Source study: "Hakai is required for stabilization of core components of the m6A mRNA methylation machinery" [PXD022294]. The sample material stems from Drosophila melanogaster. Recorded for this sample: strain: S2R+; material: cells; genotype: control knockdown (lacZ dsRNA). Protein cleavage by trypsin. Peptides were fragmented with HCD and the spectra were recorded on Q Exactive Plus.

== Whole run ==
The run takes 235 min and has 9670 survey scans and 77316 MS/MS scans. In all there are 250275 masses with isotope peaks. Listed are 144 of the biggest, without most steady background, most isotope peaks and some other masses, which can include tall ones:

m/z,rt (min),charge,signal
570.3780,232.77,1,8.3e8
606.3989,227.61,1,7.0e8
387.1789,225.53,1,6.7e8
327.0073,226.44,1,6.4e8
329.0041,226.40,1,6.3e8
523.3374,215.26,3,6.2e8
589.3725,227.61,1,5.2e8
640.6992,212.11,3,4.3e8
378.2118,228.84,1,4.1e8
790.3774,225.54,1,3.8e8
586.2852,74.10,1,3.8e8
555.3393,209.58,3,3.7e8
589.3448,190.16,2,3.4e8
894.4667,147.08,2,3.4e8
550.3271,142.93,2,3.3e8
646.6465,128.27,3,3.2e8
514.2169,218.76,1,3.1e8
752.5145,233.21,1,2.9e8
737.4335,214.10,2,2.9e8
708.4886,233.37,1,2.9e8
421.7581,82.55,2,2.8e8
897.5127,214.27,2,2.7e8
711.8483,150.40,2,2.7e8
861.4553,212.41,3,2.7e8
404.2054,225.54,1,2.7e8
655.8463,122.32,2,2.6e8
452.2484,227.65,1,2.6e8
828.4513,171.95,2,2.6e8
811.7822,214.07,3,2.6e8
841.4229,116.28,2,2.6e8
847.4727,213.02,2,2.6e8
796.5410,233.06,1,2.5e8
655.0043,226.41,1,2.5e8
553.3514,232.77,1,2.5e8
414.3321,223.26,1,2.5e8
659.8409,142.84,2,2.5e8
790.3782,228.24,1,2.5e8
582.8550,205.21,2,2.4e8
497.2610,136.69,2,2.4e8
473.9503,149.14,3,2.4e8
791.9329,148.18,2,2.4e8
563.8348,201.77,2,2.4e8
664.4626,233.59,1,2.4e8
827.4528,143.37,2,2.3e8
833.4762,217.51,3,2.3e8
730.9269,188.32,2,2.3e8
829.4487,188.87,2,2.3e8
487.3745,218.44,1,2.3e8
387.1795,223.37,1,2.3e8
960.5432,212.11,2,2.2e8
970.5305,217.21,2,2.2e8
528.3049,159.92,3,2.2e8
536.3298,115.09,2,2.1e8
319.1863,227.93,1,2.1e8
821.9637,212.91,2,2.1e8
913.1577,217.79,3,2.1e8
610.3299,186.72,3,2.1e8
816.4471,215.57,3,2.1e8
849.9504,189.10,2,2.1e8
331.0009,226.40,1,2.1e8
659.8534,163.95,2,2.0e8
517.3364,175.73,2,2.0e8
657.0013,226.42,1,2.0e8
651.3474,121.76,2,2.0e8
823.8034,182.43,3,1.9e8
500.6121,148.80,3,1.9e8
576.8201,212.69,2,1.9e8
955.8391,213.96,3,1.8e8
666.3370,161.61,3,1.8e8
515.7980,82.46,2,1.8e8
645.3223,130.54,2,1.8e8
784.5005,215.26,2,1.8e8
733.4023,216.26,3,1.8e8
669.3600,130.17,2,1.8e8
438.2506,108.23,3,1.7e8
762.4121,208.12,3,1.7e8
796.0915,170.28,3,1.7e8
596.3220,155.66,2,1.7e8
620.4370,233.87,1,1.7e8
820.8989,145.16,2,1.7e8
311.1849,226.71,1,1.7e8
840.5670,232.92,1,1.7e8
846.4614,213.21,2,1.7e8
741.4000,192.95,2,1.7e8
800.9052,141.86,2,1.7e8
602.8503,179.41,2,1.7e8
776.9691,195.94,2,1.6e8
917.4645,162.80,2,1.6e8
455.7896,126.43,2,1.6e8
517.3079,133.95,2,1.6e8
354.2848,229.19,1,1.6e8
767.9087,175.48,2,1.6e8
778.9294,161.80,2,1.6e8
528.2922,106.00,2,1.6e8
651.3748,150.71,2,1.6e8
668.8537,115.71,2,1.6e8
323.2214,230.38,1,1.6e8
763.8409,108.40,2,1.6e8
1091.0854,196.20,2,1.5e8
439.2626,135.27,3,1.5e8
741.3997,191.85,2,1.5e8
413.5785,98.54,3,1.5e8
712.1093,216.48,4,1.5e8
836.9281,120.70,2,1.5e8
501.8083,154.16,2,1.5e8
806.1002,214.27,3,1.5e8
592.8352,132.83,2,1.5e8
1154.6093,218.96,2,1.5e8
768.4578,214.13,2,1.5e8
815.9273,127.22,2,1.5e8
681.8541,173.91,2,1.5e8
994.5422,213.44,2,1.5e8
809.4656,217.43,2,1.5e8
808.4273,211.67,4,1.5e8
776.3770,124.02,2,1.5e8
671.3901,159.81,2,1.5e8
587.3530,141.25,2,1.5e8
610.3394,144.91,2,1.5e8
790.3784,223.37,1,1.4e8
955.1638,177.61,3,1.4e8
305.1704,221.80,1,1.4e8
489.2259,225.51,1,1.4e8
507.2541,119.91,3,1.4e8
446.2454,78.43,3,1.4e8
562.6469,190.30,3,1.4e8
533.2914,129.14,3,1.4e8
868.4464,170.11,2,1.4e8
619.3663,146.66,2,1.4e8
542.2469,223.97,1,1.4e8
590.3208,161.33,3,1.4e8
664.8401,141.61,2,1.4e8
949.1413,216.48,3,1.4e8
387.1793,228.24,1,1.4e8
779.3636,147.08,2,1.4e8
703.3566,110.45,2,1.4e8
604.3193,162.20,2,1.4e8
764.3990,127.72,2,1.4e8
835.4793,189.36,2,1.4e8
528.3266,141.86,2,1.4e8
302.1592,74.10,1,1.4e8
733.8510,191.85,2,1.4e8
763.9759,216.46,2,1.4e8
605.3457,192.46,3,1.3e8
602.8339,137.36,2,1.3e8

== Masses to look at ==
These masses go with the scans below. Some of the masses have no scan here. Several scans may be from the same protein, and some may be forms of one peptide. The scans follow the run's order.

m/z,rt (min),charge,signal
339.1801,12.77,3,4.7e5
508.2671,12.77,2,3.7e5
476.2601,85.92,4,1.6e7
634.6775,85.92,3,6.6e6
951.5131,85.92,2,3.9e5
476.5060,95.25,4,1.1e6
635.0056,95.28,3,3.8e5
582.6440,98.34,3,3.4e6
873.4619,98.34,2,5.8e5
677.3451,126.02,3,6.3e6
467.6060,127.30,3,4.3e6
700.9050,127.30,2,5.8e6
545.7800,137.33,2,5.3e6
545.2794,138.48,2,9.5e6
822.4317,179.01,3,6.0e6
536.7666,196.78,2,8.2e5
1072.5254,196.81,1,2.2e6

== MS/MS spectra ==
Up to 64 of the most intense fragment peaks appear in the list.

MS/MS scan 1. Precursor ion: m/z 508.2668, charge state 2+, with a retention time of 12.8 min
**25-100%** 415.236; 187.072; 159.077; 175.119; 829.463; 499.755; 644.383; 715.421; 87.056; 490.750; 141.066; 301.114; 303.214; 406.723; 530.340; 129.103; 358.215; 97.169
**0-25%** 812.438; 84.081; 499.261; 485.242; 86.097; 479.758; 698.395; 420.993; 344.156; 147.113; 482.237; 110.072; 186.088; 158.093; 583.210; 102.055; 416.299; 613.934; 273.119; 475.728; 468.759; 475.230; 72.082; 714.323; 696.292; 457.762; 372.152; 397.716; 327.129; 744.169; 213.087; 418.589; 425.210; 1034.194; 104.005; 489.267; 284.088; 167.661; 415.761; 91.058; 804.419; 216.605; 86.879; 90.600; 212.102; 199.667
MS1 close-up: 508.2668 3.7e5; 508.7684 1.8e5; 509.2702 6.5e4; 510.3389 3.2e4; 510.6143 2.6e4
Peak identities: 175.119: y1 | 303.214: y2 | 416.299: y3 | 530.340: y4 | 644.383: y5 | 715.421: y6 | 358.215: y6++ | 829.463: y7 | 415.236: y7++ | 479.758: y8++ | 187.072: b2 | 301.114: b3 | 372.152: b4 | 158.093: y1-NH3 | 698.395: y6-NH3 | 812.438: y7-NH3 | 406.723: y7-NH3++ | 284.088: b3-NH3 | 583.210: b6-NH3 | 696.292: b7-NH3 | 159.077: a2 | 273.119: a3 | 344.156: a4 | 499.261: prec-H2O++ | 499.755: prec-NH3++ | 186.088: internal NA | 84.081: Imm-K-NH3 | 86.097: Imm-L/I | 87.056: Imm-N | 102.055: Imm-E
Peptide call: GENANNIKR
ID confidence: 99%
Alternatives: none in contention
Source protein: Leucine-rich PPR motif-containing protein, mitochondrial (bsf, Q9VJ86)

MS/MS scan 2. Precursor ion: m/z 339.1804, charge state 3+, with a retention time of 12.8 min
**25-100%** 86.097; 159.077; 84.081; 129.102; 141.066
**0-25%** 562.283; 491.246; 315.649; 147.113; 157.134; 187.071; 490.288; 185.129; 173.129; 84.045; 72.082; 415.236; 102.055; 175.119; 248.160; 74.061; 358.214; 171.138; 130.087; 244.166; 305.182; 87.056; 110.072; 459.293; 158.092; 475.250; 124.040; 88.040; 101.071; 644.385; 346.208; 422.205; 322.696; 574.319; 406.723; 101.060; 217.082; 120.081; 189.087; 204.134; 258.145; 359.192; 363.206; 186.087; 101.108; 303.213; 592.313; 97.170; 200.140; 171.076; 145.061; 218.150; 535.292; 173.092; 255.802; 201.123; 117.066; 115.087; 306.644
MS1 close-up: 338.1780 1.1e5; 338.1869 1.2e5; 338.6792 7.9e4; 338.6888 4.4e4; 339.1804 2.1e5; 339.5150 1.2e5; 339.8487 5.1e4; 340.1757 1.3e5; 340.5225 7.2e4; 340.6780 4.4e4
Same neutral mass as scan 1, at another charge and at about the same time. Recurring here: that scan's b2, y1, y2, y5, y6++ and y7++.
Peak identities: 175.119: y1 | 303.213: y2 | 644.385: y5 | 322.696: y5++ | 358.214: y6++ | 415.236: y7++ | 187.071: b2 | 158.092: y1-NH3 | 200.140: y3-NH3++ | 406.723: y7-NH3++ | 159.077: a2 | 84.045: Imm-E-H2O | 84.081: Imm-K-NH3 | 86.097: Imm-L/I | 87.056: Imm-N | 101.108: Imm-K | 102.055: Imm-E
Peptide call: GENANNIKR
ID confidence: 95%
Alternatives: none in contention
Source protein: Leucine-rich PPR motif-containing protein, mitochondrial (bsf, Q9VJ86)

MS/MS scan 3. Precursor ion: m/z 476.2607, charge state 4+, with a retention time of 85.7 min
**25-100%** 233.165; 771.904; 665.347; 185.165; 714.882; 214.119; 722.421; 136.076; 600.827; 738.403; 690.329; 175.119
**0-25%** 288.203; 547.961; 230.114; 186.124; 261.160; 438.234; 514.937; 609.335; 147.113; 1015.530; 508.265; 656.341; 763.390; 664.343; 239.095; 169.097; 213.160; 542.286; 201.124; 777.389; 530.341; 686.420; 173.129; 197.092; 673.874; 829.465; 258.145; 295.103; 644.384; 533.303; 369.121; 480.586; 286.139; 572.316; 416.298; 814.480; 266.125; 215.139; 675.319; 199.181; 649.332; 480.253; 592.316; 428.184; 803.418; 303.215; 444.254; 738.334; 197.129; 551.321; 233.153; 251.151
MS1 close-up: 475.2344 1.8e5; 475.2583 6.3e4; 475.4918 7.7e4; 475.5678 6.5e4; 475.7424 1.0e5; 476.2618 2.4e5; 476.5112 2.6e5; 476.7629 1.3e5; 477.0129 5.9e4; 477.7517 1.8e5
Compared with scan 2, the neutral mass is about 886.49 Da heavier. The peaks in common include that scan's y1, y2 and y5.
Peak identities: 175.119: y1 | 303.215: y2 | 416.298: y3 | 530.341: y4 | 644.384: y5 | 829.465: y7 | 1015.530: y9 | 508.265: y9++ | 572.316: y10++ | 600.827: y11++ | 665.347: y12++ | 714.882: y13++ | 771.904: y14++ | 514.937: y14+++ | 547.961: y15+++ | 261.160: b2 | 444.254: b8++ | 592.316: y11-NH3++ | 656.341: y12-H2O++ | 763.390: y14-NH3++ | 233.165: a2 | 185.165: internal IV-CO | 186.124: internal GK | 213.160: internal IV | 214.119: internal VN | 286.139: internal VEG
Peptide call: FIVNVEGKGENANNIKR
ID confidence: 99%
Alternatives: none in contention
Source protein: Leucine-rich PPR motif-containing protein, mitochondrial (bsf, Q9VJ86)

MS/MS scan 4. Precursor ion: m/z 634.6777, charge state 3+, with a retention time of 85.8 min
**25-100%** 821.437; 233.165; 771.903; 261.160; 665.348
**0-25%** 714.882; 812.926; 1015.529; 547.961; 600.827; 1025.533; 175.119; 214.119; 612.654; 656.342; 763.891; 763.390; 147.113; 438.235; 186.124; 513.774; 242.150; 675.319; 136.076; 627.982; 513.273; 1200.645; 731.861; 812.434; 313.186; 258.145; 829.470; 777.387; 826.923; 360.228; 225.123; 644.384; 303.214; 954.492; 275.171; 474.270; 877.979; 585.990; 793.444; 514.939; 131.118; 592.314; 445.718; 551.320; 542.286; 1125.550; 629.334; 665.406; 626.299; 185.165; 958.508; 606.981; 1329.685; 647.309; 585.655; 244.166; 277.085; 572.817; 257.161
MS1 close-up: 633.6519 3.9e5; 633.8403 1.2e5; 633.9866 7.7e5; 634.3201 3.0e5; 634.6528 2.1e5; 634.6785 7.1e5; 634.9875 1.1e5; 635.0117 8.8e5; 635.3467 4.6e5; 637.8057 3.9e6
Same neutral mass as scan 3, in a different charge state and at about the same time. The peaks in common include that scan's y7, y9, y11++, y12++, y13++, y14++, y14+++ and y15+++.
Peak identities: 175.119: y1 | 303.214: y2 | 644.384: y5 | 829.470: y7 | 958.508: y8 | 1015.529: y9 | 1200.645: y11 | 600.827: y11++ | 1329.685: y12 | 665.348: y12++ | 714.882: y13++ | 771.903: y14++ | 514.939: y14+++ | 821.437: y15++ | 547.961: y15+++ | 877.979: y16++ | 585.655: y16+++ | 261.160: b2 | 360.228: b3 | 474.270: b4 | 257.161: y4-NH3++ | 812.434: y7-NH3 | 592.314: y11-NH3++ | 656.342: y12-H2O++ | 763.390: y14-NH3++ | 812.926: y15-NH3++ | 233.165: a2 | 186.124: internal GK | 214.119: internal VN | 313.186: internal VNV | 585.990: y16+++ isotope | 763.891: y14-NH3++ isotope
Peptide call: FIVNVEGKGENANNIKR
ID confidence: 99%
Alternatives: none in contention
Source protein: Leucine-rich PPR motif-containing protein, mitochondrial (bsf, Q9VJ86)
Another precursor seems to contribute: M[Oxidation]EKELKDSEELIYQK/3 at m/z 633.65, with 147.113: y1 | 275.171: y2 | 277.085: b2 | 438.235: y3 | 551.320: y4 | 647.309: b5 | 793.444: y6

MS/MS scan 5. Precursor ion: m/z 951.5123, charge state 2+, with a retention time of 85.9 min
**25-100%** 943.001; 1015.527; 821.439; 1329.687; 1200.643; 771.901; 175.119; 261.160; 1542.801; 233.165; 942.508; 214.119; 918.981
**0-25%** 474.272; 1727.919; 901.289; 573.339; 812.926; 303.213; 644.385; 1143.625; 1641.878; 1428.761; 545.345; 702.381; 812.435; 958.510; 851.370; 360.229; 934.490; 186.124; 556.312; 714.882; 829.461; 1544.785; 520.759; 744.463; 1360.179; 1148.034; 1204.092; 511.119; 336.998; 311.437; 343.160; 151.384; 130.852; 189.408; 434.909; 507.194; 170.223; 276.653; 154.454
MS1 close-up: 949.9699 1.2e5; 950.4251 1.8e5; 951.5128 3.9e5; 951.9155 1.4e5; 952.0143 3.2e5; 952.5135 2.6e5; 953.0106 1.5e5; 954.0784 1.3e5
The same neutral mass as scan 4, at another charge and at about the same time. Shared peaks include scan 4's y7, y8, y9, y11, y12, y13++, y14++ and y15++.
Peak identities: 175.119: y1 | 303.213: y2 | 644.385: y5 | 829.461: y7 | 958.510: y8 | 1015.527: y9 | 1143.625: y10 | 1200.643: y11 | 1329.687: y12 | 1428.761: y13 | 714.882: y13++ | 1542.801: y14 | 771.901: y14++ | 1641.878: y15 | 821.439: y15++ | 261.160: b2 | 360.229: b3 | 474.272: b4 | 573.339: b5 | 702.381: b6 | 1727.919: b16 | 812.435: y7-NH3 | 812.926: y15-NH3++ | 556.312: b5-NH3 | 233.165: a2 | 545.345: a5 | 942.508: prec-H2O++ | 943.001: prec-NH3++ | 186.124: internal GK | 214.119: internal VN | 343.160: internal NVE
Peptide call: FIVNVEGKGENANNIKR
ID confidence: 99%
Alternatives: none in contention
Source protein: Leucine-rich PPR motif-containing protein, mitochondrial (bsf, Q9VJ86)

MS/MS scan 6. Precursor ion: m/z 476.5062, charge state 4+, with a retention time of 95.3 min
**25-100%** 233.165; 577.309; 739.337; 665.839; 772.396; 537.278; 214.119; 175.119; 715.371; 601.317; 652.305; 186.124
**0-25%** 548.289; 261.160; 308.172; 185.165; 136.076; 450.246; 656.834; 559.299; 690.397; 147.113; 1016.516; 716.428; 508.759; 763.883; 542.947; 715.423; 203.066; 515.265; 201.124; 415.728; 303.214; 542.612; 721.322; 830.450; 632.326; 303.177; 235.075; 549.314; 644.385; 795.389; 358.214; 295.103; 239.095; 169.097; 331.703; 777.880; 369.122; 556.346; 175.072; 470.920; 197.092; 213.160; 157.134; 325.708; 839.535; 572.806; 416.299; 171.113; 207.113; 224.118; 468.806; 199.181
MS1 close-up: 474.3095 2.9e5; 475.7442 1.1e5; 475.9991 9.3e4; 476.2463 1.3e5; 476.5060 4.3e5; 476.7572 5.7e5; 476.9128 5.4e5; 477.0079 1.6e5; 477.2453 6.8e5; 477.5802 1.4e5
Relative to scan 3, the neutral mass is about 0.98 Da heavier. The peaks in common include scan 3's b2, y1, y2, y3 and y5. Moved by the same mass, divided by the ion's charge: that scan's y7 to 830.450, y9 to 1016.516, y9++ to 508.759, y10++ to 572.806, y11++ to 601.317.
Peak identities: 175.119: y1 | 303.214: y2 | 416.299: y3 | 644.385: y5 | 715.423: y6 | 358.214: y6++ | 830.450: y7 | 415.728: y7++ | 1016.516: y9 | 508.759: y9++ | 572.806: y10++ | 601.317: y11++ | 665.839: y12++ | 715.371: y13++ | 772.396: y14++ | 515.265: y14+++ | 548.289: y15+++ | 261.160: b2 | 656.834: y12-H2O++ | 763.883: y14-NH3++ | 233.165: a2 | 185.165: internal IV-CO | 186.124: internal GK | 213.160: internal IV | 214.119: internal VN
Peptide call: FIVNVEGKGEN[Deamidated]ANNIKR
ID confidence: 99%
Alternatives: none in contention
Source protein: Leucine-rich PPR motif-containing protein, mitochondrial (bsf, Q9VJ86)

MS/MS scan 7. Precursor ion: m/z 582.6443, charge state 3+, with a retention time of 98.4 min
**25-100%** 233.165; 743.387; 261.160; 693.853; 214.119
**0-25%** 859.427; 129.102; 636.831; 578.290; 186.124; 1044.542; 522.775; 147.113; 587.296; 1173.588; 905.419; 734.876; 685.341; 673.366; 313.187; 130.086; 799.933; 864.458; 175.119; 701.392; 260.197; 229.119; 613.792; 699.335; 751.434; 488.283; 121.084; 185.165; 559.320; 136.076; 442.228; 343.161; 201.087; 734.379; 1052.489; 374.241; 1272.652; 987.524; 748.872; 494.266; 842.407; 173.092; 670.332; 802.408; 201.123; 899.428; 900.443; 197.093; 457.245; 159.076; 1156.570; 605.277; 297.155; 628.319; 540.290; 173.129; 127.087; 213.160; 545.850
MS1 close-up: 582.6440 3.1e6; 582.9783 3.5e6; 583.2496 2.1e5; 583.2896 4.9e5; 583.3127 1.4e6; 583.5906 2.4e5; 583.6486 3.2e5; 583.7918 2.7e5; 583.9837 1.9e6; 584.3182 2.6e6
Against scan 5, the neutral mass is about 156.10 Da lighter. Shared peaks include scan 5's b2. Shifted by that mass: that scan's y2 to 147.113 (y1 here), y5 to 488.283 (y4 here), y7 to 673.366 (y6 here), y8 to 802.408 (y7 here), y9 to 859.427 (y8 here).
Peak identities: 147.113: y1 | 260.197: y2 | 374.241: y3 | 488.283: y4 | 559.320: y5 | 673.366: y6 | 802.408: y7 | 859.427: y8 | 987.524: y9 | 494.266: y9++ | 1044.542: y10 | 522.775: y10++ | 1173.588: y11 | 587.296: y11++ | 1272.652: y12 | 636.831: y12++ | 693.853: y13++ | 743.387: y14++ | 799.933: y15++ | 261.160: b2 | 129.102: y1-H2O | 130.086: y1-NH3 | 842.407: y8-NH3 | 1156.570: y11-NH3 | 578.290: y11-H2O++ | 628.319: y12-NH3++ | 685.341: y13-NH3++ | 734.379: y14-H2O++ | 457.245: b4-NH3 | 233.165: a2 | 185.165: internal IV-CO | 186.124: internal GK | 201.123: internal VE-CO | 213.160: internal IV | 214.119: internal VN | 229.119: internal VE | 313.187: internal VNV | 343.161: internal NVE | 442.228: internal VNVE
Peptide call: FIVNVEGKGENANNIK
ID confidence: 99%
Alternatives: none in contention
Source protein: Leucine-rich PPR motif-containing protein, mitochondrial (bsf, Q9VJ86)

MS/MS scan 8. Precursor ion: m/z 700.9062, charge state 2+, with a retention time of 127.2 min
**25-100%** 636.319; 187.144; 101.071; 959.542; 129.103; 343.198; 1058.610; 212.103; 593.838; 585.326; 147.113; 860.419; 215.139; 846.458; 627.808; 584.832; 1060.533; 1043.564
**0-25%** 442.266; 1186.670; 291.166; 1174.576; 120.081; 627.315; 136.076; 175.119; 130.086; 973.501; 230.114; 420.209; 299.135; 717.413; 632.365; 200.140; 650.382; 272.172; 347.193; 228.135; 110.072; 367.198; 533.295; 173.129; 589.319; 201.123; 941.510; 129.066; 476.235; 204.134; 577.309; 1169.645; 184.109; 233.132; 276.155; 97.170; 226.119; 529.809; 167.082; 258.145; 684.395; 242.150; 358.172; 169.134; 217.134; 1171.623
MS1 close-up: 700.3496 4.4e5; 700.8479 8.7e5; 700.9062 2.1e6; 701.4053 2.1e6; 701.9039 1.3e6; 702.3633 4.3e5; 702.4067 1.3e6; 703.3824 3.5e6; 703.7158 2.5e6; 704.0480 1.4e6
Peak identities: 147.113: y1 | 276.155: y2 | 347.193: y3 | 476.235: y4 | 589.319: y5 | 717.413: y6 | 846.458: y7 | 959.542: y8 | 1058.610: y9 | 529.809: y9++ | 1186.670: y10 | 593.838: y10++ | 650.382: y11++ | 215.139: b2 | 343.198: b3 | 442.266: b4 | 684.395: b6 | 129.103: y1-H2O | 130.086: y1-NH3 | 258.145: y2-H2O | 1169.645: y10-NH3 | 584.832: y10-H2O++ | 585.326: y10-NH3++ | 187.144: a2 | 200.140: internal QV-CO | 228.135: internal QV | 242.150: internal LQ | 101.071: Imm-Q
Peptide call: TLQVIEKLEAEK
ID confidence: 99%
Alternatives: none in contention
Source protein: Leucine-rich PPR motif-containing protein, mitochondrial (bsf, Q9VJ86)

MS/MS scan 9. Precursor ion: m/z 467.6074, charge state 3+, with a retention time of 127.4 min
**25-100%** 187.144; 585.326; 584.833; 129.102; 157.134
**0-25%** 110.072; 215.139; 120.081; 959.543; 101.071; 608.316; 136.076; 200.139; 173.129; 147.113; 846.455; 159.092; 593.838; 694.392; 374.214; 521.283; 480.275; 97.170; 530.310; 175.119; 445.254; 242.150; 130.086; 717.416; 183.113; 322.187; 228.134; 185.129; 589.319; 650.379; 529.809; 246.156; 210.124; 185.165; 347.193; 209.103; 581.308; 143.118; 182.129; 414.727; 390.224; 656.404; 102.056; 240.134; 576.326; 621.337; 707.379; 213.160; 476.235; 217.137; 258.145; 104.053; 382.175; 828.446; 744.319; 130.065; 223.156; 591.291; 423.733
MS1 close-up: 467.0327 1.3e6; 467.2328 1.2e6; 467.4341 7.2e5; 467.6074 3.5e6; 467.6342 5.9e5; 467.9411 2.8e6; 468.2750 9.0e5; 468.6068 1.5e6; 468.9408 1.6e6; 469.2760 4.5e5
Same neutral mass as scan 8, at another charge and at about the same time. The peaks in common include scan 8's y4, y5, y6, y7, y8, y9++, y10++ and y11++.
Peak identities: 147.113: y1 | 347.193: y3 | 476.235: y4 | 589.319: y5 | 717.416: y6 | 846.455: y7 | 423.733: y7++ | 959.543: y8 | 480.275: y8++ | 529.809: y9++ | 593.838: y10++ | 650.379: y11++ | 215.139: b2 | 129.102: y1-H2O | 130.086: y1-NH3 | 258.145: y2-H2O | 828.446: y7-H2O | 414.727: y7-H2O++ | 584.833: y10-H2O++ | 585.326: y10-NH3++ | 187.144: a2 | 185.165: internal VI-CO | 200.139: internal QV-CO | 213.160: internal VI | 228.134: internal QV | 242.150: internal LQ | 101.071: Imm-Q | 102.056: Imm-E
Peptide call: TLQVIEKLEAEK
ID confidence: 90%
Alternatives: none in contention
Source protein: Leucine-rich PPR motif-containing protein, mitochondrial (bsf, Q9VJ86)

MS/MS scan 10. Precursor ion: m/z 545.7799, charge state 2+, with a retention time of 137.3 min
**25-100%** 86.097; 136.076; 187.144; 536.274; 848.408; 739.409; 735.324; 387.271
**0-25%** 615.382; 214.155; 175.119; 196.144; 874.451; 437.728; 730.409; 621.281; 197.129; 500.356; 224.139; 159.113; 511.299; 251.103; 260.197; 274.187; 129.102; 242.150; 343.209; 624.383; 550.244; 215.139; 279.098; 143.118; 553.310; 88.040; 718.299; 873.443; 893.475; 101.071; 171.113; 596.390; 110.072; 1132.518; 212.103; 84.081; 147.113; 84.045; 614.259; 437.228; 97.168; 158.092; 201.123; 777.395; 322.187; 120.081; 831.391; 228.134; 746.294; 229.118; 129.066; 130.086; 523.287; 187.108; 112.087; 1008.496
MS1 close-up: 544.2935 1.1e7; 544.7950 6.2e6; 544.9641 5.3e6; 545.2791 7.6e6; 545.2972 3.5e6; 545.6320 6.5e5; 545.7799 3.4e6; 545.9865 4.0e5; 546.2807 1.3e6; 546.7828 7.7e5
Peak identities: 175.119: y1 | 322.187: y2 | 550.244: y3 | 621.281: y4 | 735.324: y5 | 848.408: y6 | 242.150: b2 | 158.092: y1-NH3 | 718.299: y5-NH3 | 224.139: b2-H2O | 523.287: b5-NH3 | 101.071: a1 | 214.155: a2 | 536.274: prec-H2O++ | 84.045: Imm-Q-NH3 | 86.097: Imm-L/I | 112.087: Imm-R-NH3 | 120.081: Imm-F
Peptide call: QLLNAC[Nethylmaleimide]FR isolated at M+1
ID confidence: 99%
Alternatives: none in contention
Source protein: Leucine-rich PPR motif-containing protein, mitochondrial (bsf, Q9VJ86)

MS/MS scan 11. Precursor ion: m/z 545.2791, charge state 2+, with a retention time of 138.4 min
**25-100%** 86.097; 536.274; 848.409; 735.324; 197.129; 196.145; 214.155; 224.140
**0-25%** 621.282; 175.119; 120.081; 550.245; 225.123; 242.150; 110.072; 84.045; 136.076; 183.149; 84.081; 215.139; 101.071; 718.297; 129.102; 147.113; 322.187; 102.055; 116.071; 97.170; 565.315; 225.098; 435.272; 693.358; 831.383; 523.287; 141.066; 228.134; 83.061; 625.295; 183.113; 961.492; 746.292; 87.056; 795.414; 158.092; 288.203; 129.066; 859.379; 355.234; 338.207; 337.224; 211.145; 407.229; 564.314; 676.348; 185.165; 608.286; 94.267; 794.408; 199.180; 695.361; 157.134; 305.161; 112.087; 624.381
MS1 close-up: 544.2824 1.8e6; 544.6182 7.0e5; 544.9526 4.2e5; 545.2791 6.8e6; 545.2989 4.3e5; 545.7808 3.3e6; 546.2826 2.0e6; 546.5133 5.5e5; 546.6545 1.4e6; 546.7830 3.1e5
Peak identities: 175.119: y1 | 322.187: y2 | 550.245: y3 | 621.282: y4 | 735.324: y5 | 848.409: y6 | 961.492: y7 | 242.150: b2 | 355.234: b3 | 158.092: y1-NH3 | 305.161: y2-NH3 | 718.297: y5-NH3 | 831.383: y6-NH3 | 224.140: b2-H2O | 225.123: b2-NH3 | 337.224: b3-H2O | 338.207: b3-NH3 | 523.287: b5-NH3 | 101.071: a1 | 214.155: a2 | 536.274: prec-H2O++ | 228.134: internal LN | 84.045: Imm-Q-NH3 | 86.097: Imm-L/I | 87.056: Imm-N | 112.087: Imm-R-NH3 | 120.081: Imm-F
Peptide call: QLLNAC[Nethylmaleimide]FR
ID confidence: 99%
Alternatives: none in contention
Source protein: Leucine-rich PPR motif-containing protein, mitochondrial (bsf, Q9VJ86)

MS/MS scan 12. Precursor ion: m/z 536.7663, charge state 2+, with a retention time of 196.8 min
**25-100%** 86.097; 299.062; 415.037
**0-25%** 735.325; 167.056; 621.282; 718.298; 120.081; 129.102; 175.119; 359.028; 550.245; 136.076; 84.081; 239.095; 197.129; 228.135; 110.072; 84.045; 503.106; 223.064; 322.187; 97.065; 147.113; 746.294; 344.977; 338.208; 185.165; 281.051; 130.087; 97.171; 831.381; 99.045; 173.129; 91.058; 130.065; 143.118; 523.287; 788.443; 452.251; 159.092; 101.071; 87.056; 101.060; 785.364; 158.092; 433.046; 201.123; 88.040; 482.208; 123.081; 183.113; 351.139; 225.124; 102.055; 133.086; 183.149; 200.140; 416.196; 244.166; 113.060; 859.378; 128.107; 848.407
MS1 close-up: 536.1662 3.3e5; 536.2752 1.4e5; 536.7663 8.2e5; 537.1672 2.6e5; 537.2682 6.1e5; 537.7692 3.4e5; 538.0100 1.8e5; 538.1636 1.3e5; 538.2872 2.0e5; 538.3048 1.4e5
Relative to scan 11, the neutral mass is about 17.03 Da lighter. Recurring here: scan 11's y1, y2, y3, y4, y5 and y6. Moved by the same mass: scan 11's b2 to 225.124, b3 to 338.208.
Peak identities: 175.119: y1 | 322.187: y2 | 550.245: y3 | 621.282: y4 | 735.325: y5 | 848.407: y6 | 225.124: b2 | 338.208: b3 | 452.251: b4 | 523.287: b5 | 158.092: y1-NH3 | 718.298: y5-NH3 | 831.381: y6-NH3 | 416.196: y6-NH3++ | 84.045: a1 | 197.129: a2 | 200.140: internal LN-CO | 228.135: internal LN | 86.097: Imm-L/I | 87.056: Imm-N | 101.071: Imm-Q | 120.081: Imm-F
Peptide call: [Gln->pyro-Glu]-QLLNAC[Nethylmaleimide]FR
ID confidence: 99%
Alternatives: none in contention
Source protein: Leucine-rich PPR motif-containing protein, mitochondrial (bsf, Q9VJ86)

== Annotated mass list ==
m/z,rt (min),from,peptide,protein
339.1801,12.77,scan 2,GENANNIKR,bsf
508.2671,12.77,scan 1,GENANNIKR,bsf
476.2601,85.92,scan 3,FIVNVEGKGENANNIKR,bsf
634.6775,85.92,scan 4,FIVNVEGKGENANNIKR,bsf
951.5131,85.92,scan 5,FIVNVEGKGENANNIKR,bsf
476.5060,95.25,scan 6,FIVNVEGKGEN[Deamidated]ANNIKR,bsf
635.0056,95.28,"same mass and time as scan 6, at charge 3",FIVNVEGKGEN[Deamidated]ANNIKR,bsf
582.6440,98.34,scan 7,FIVNVEGKGENANNIK,bsf
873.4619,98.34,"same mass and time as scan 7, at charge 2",FIVNVEGKGENANNIK,bsf
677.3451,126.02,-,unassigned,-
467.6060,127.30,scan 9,TLQVIEKLEAEK,bsf
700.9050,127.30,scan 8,TLQVIEKLEAEK,bsf
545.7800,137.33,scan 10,QLLNAC[Nethylmaleimide]FR isolated at M+1,bsf
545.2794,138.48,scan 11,QLLNAC[Nethylmaleimide]FR,bsf
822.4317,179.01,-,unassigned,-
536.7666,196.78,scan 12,[Gln->pyro-Glu]-QLLNAC[Nethylmaleimide]FR,bsf
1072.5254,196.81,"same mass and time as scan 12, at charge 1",[Gln->pyro-Glu]-QLLNAC[Nethylmaleimide]FR,bsf

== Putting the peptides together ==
- Scans 1, 2, 3, 4, 5, 6, 7, 8, 9, 10, 11 and 12: 5 peptides of Leucine-rich PPR motif-containing protein, mitochondrial (bsf, Q9VJ86). These scans cover residues 663-687 and 694-705 of its 1412 residues.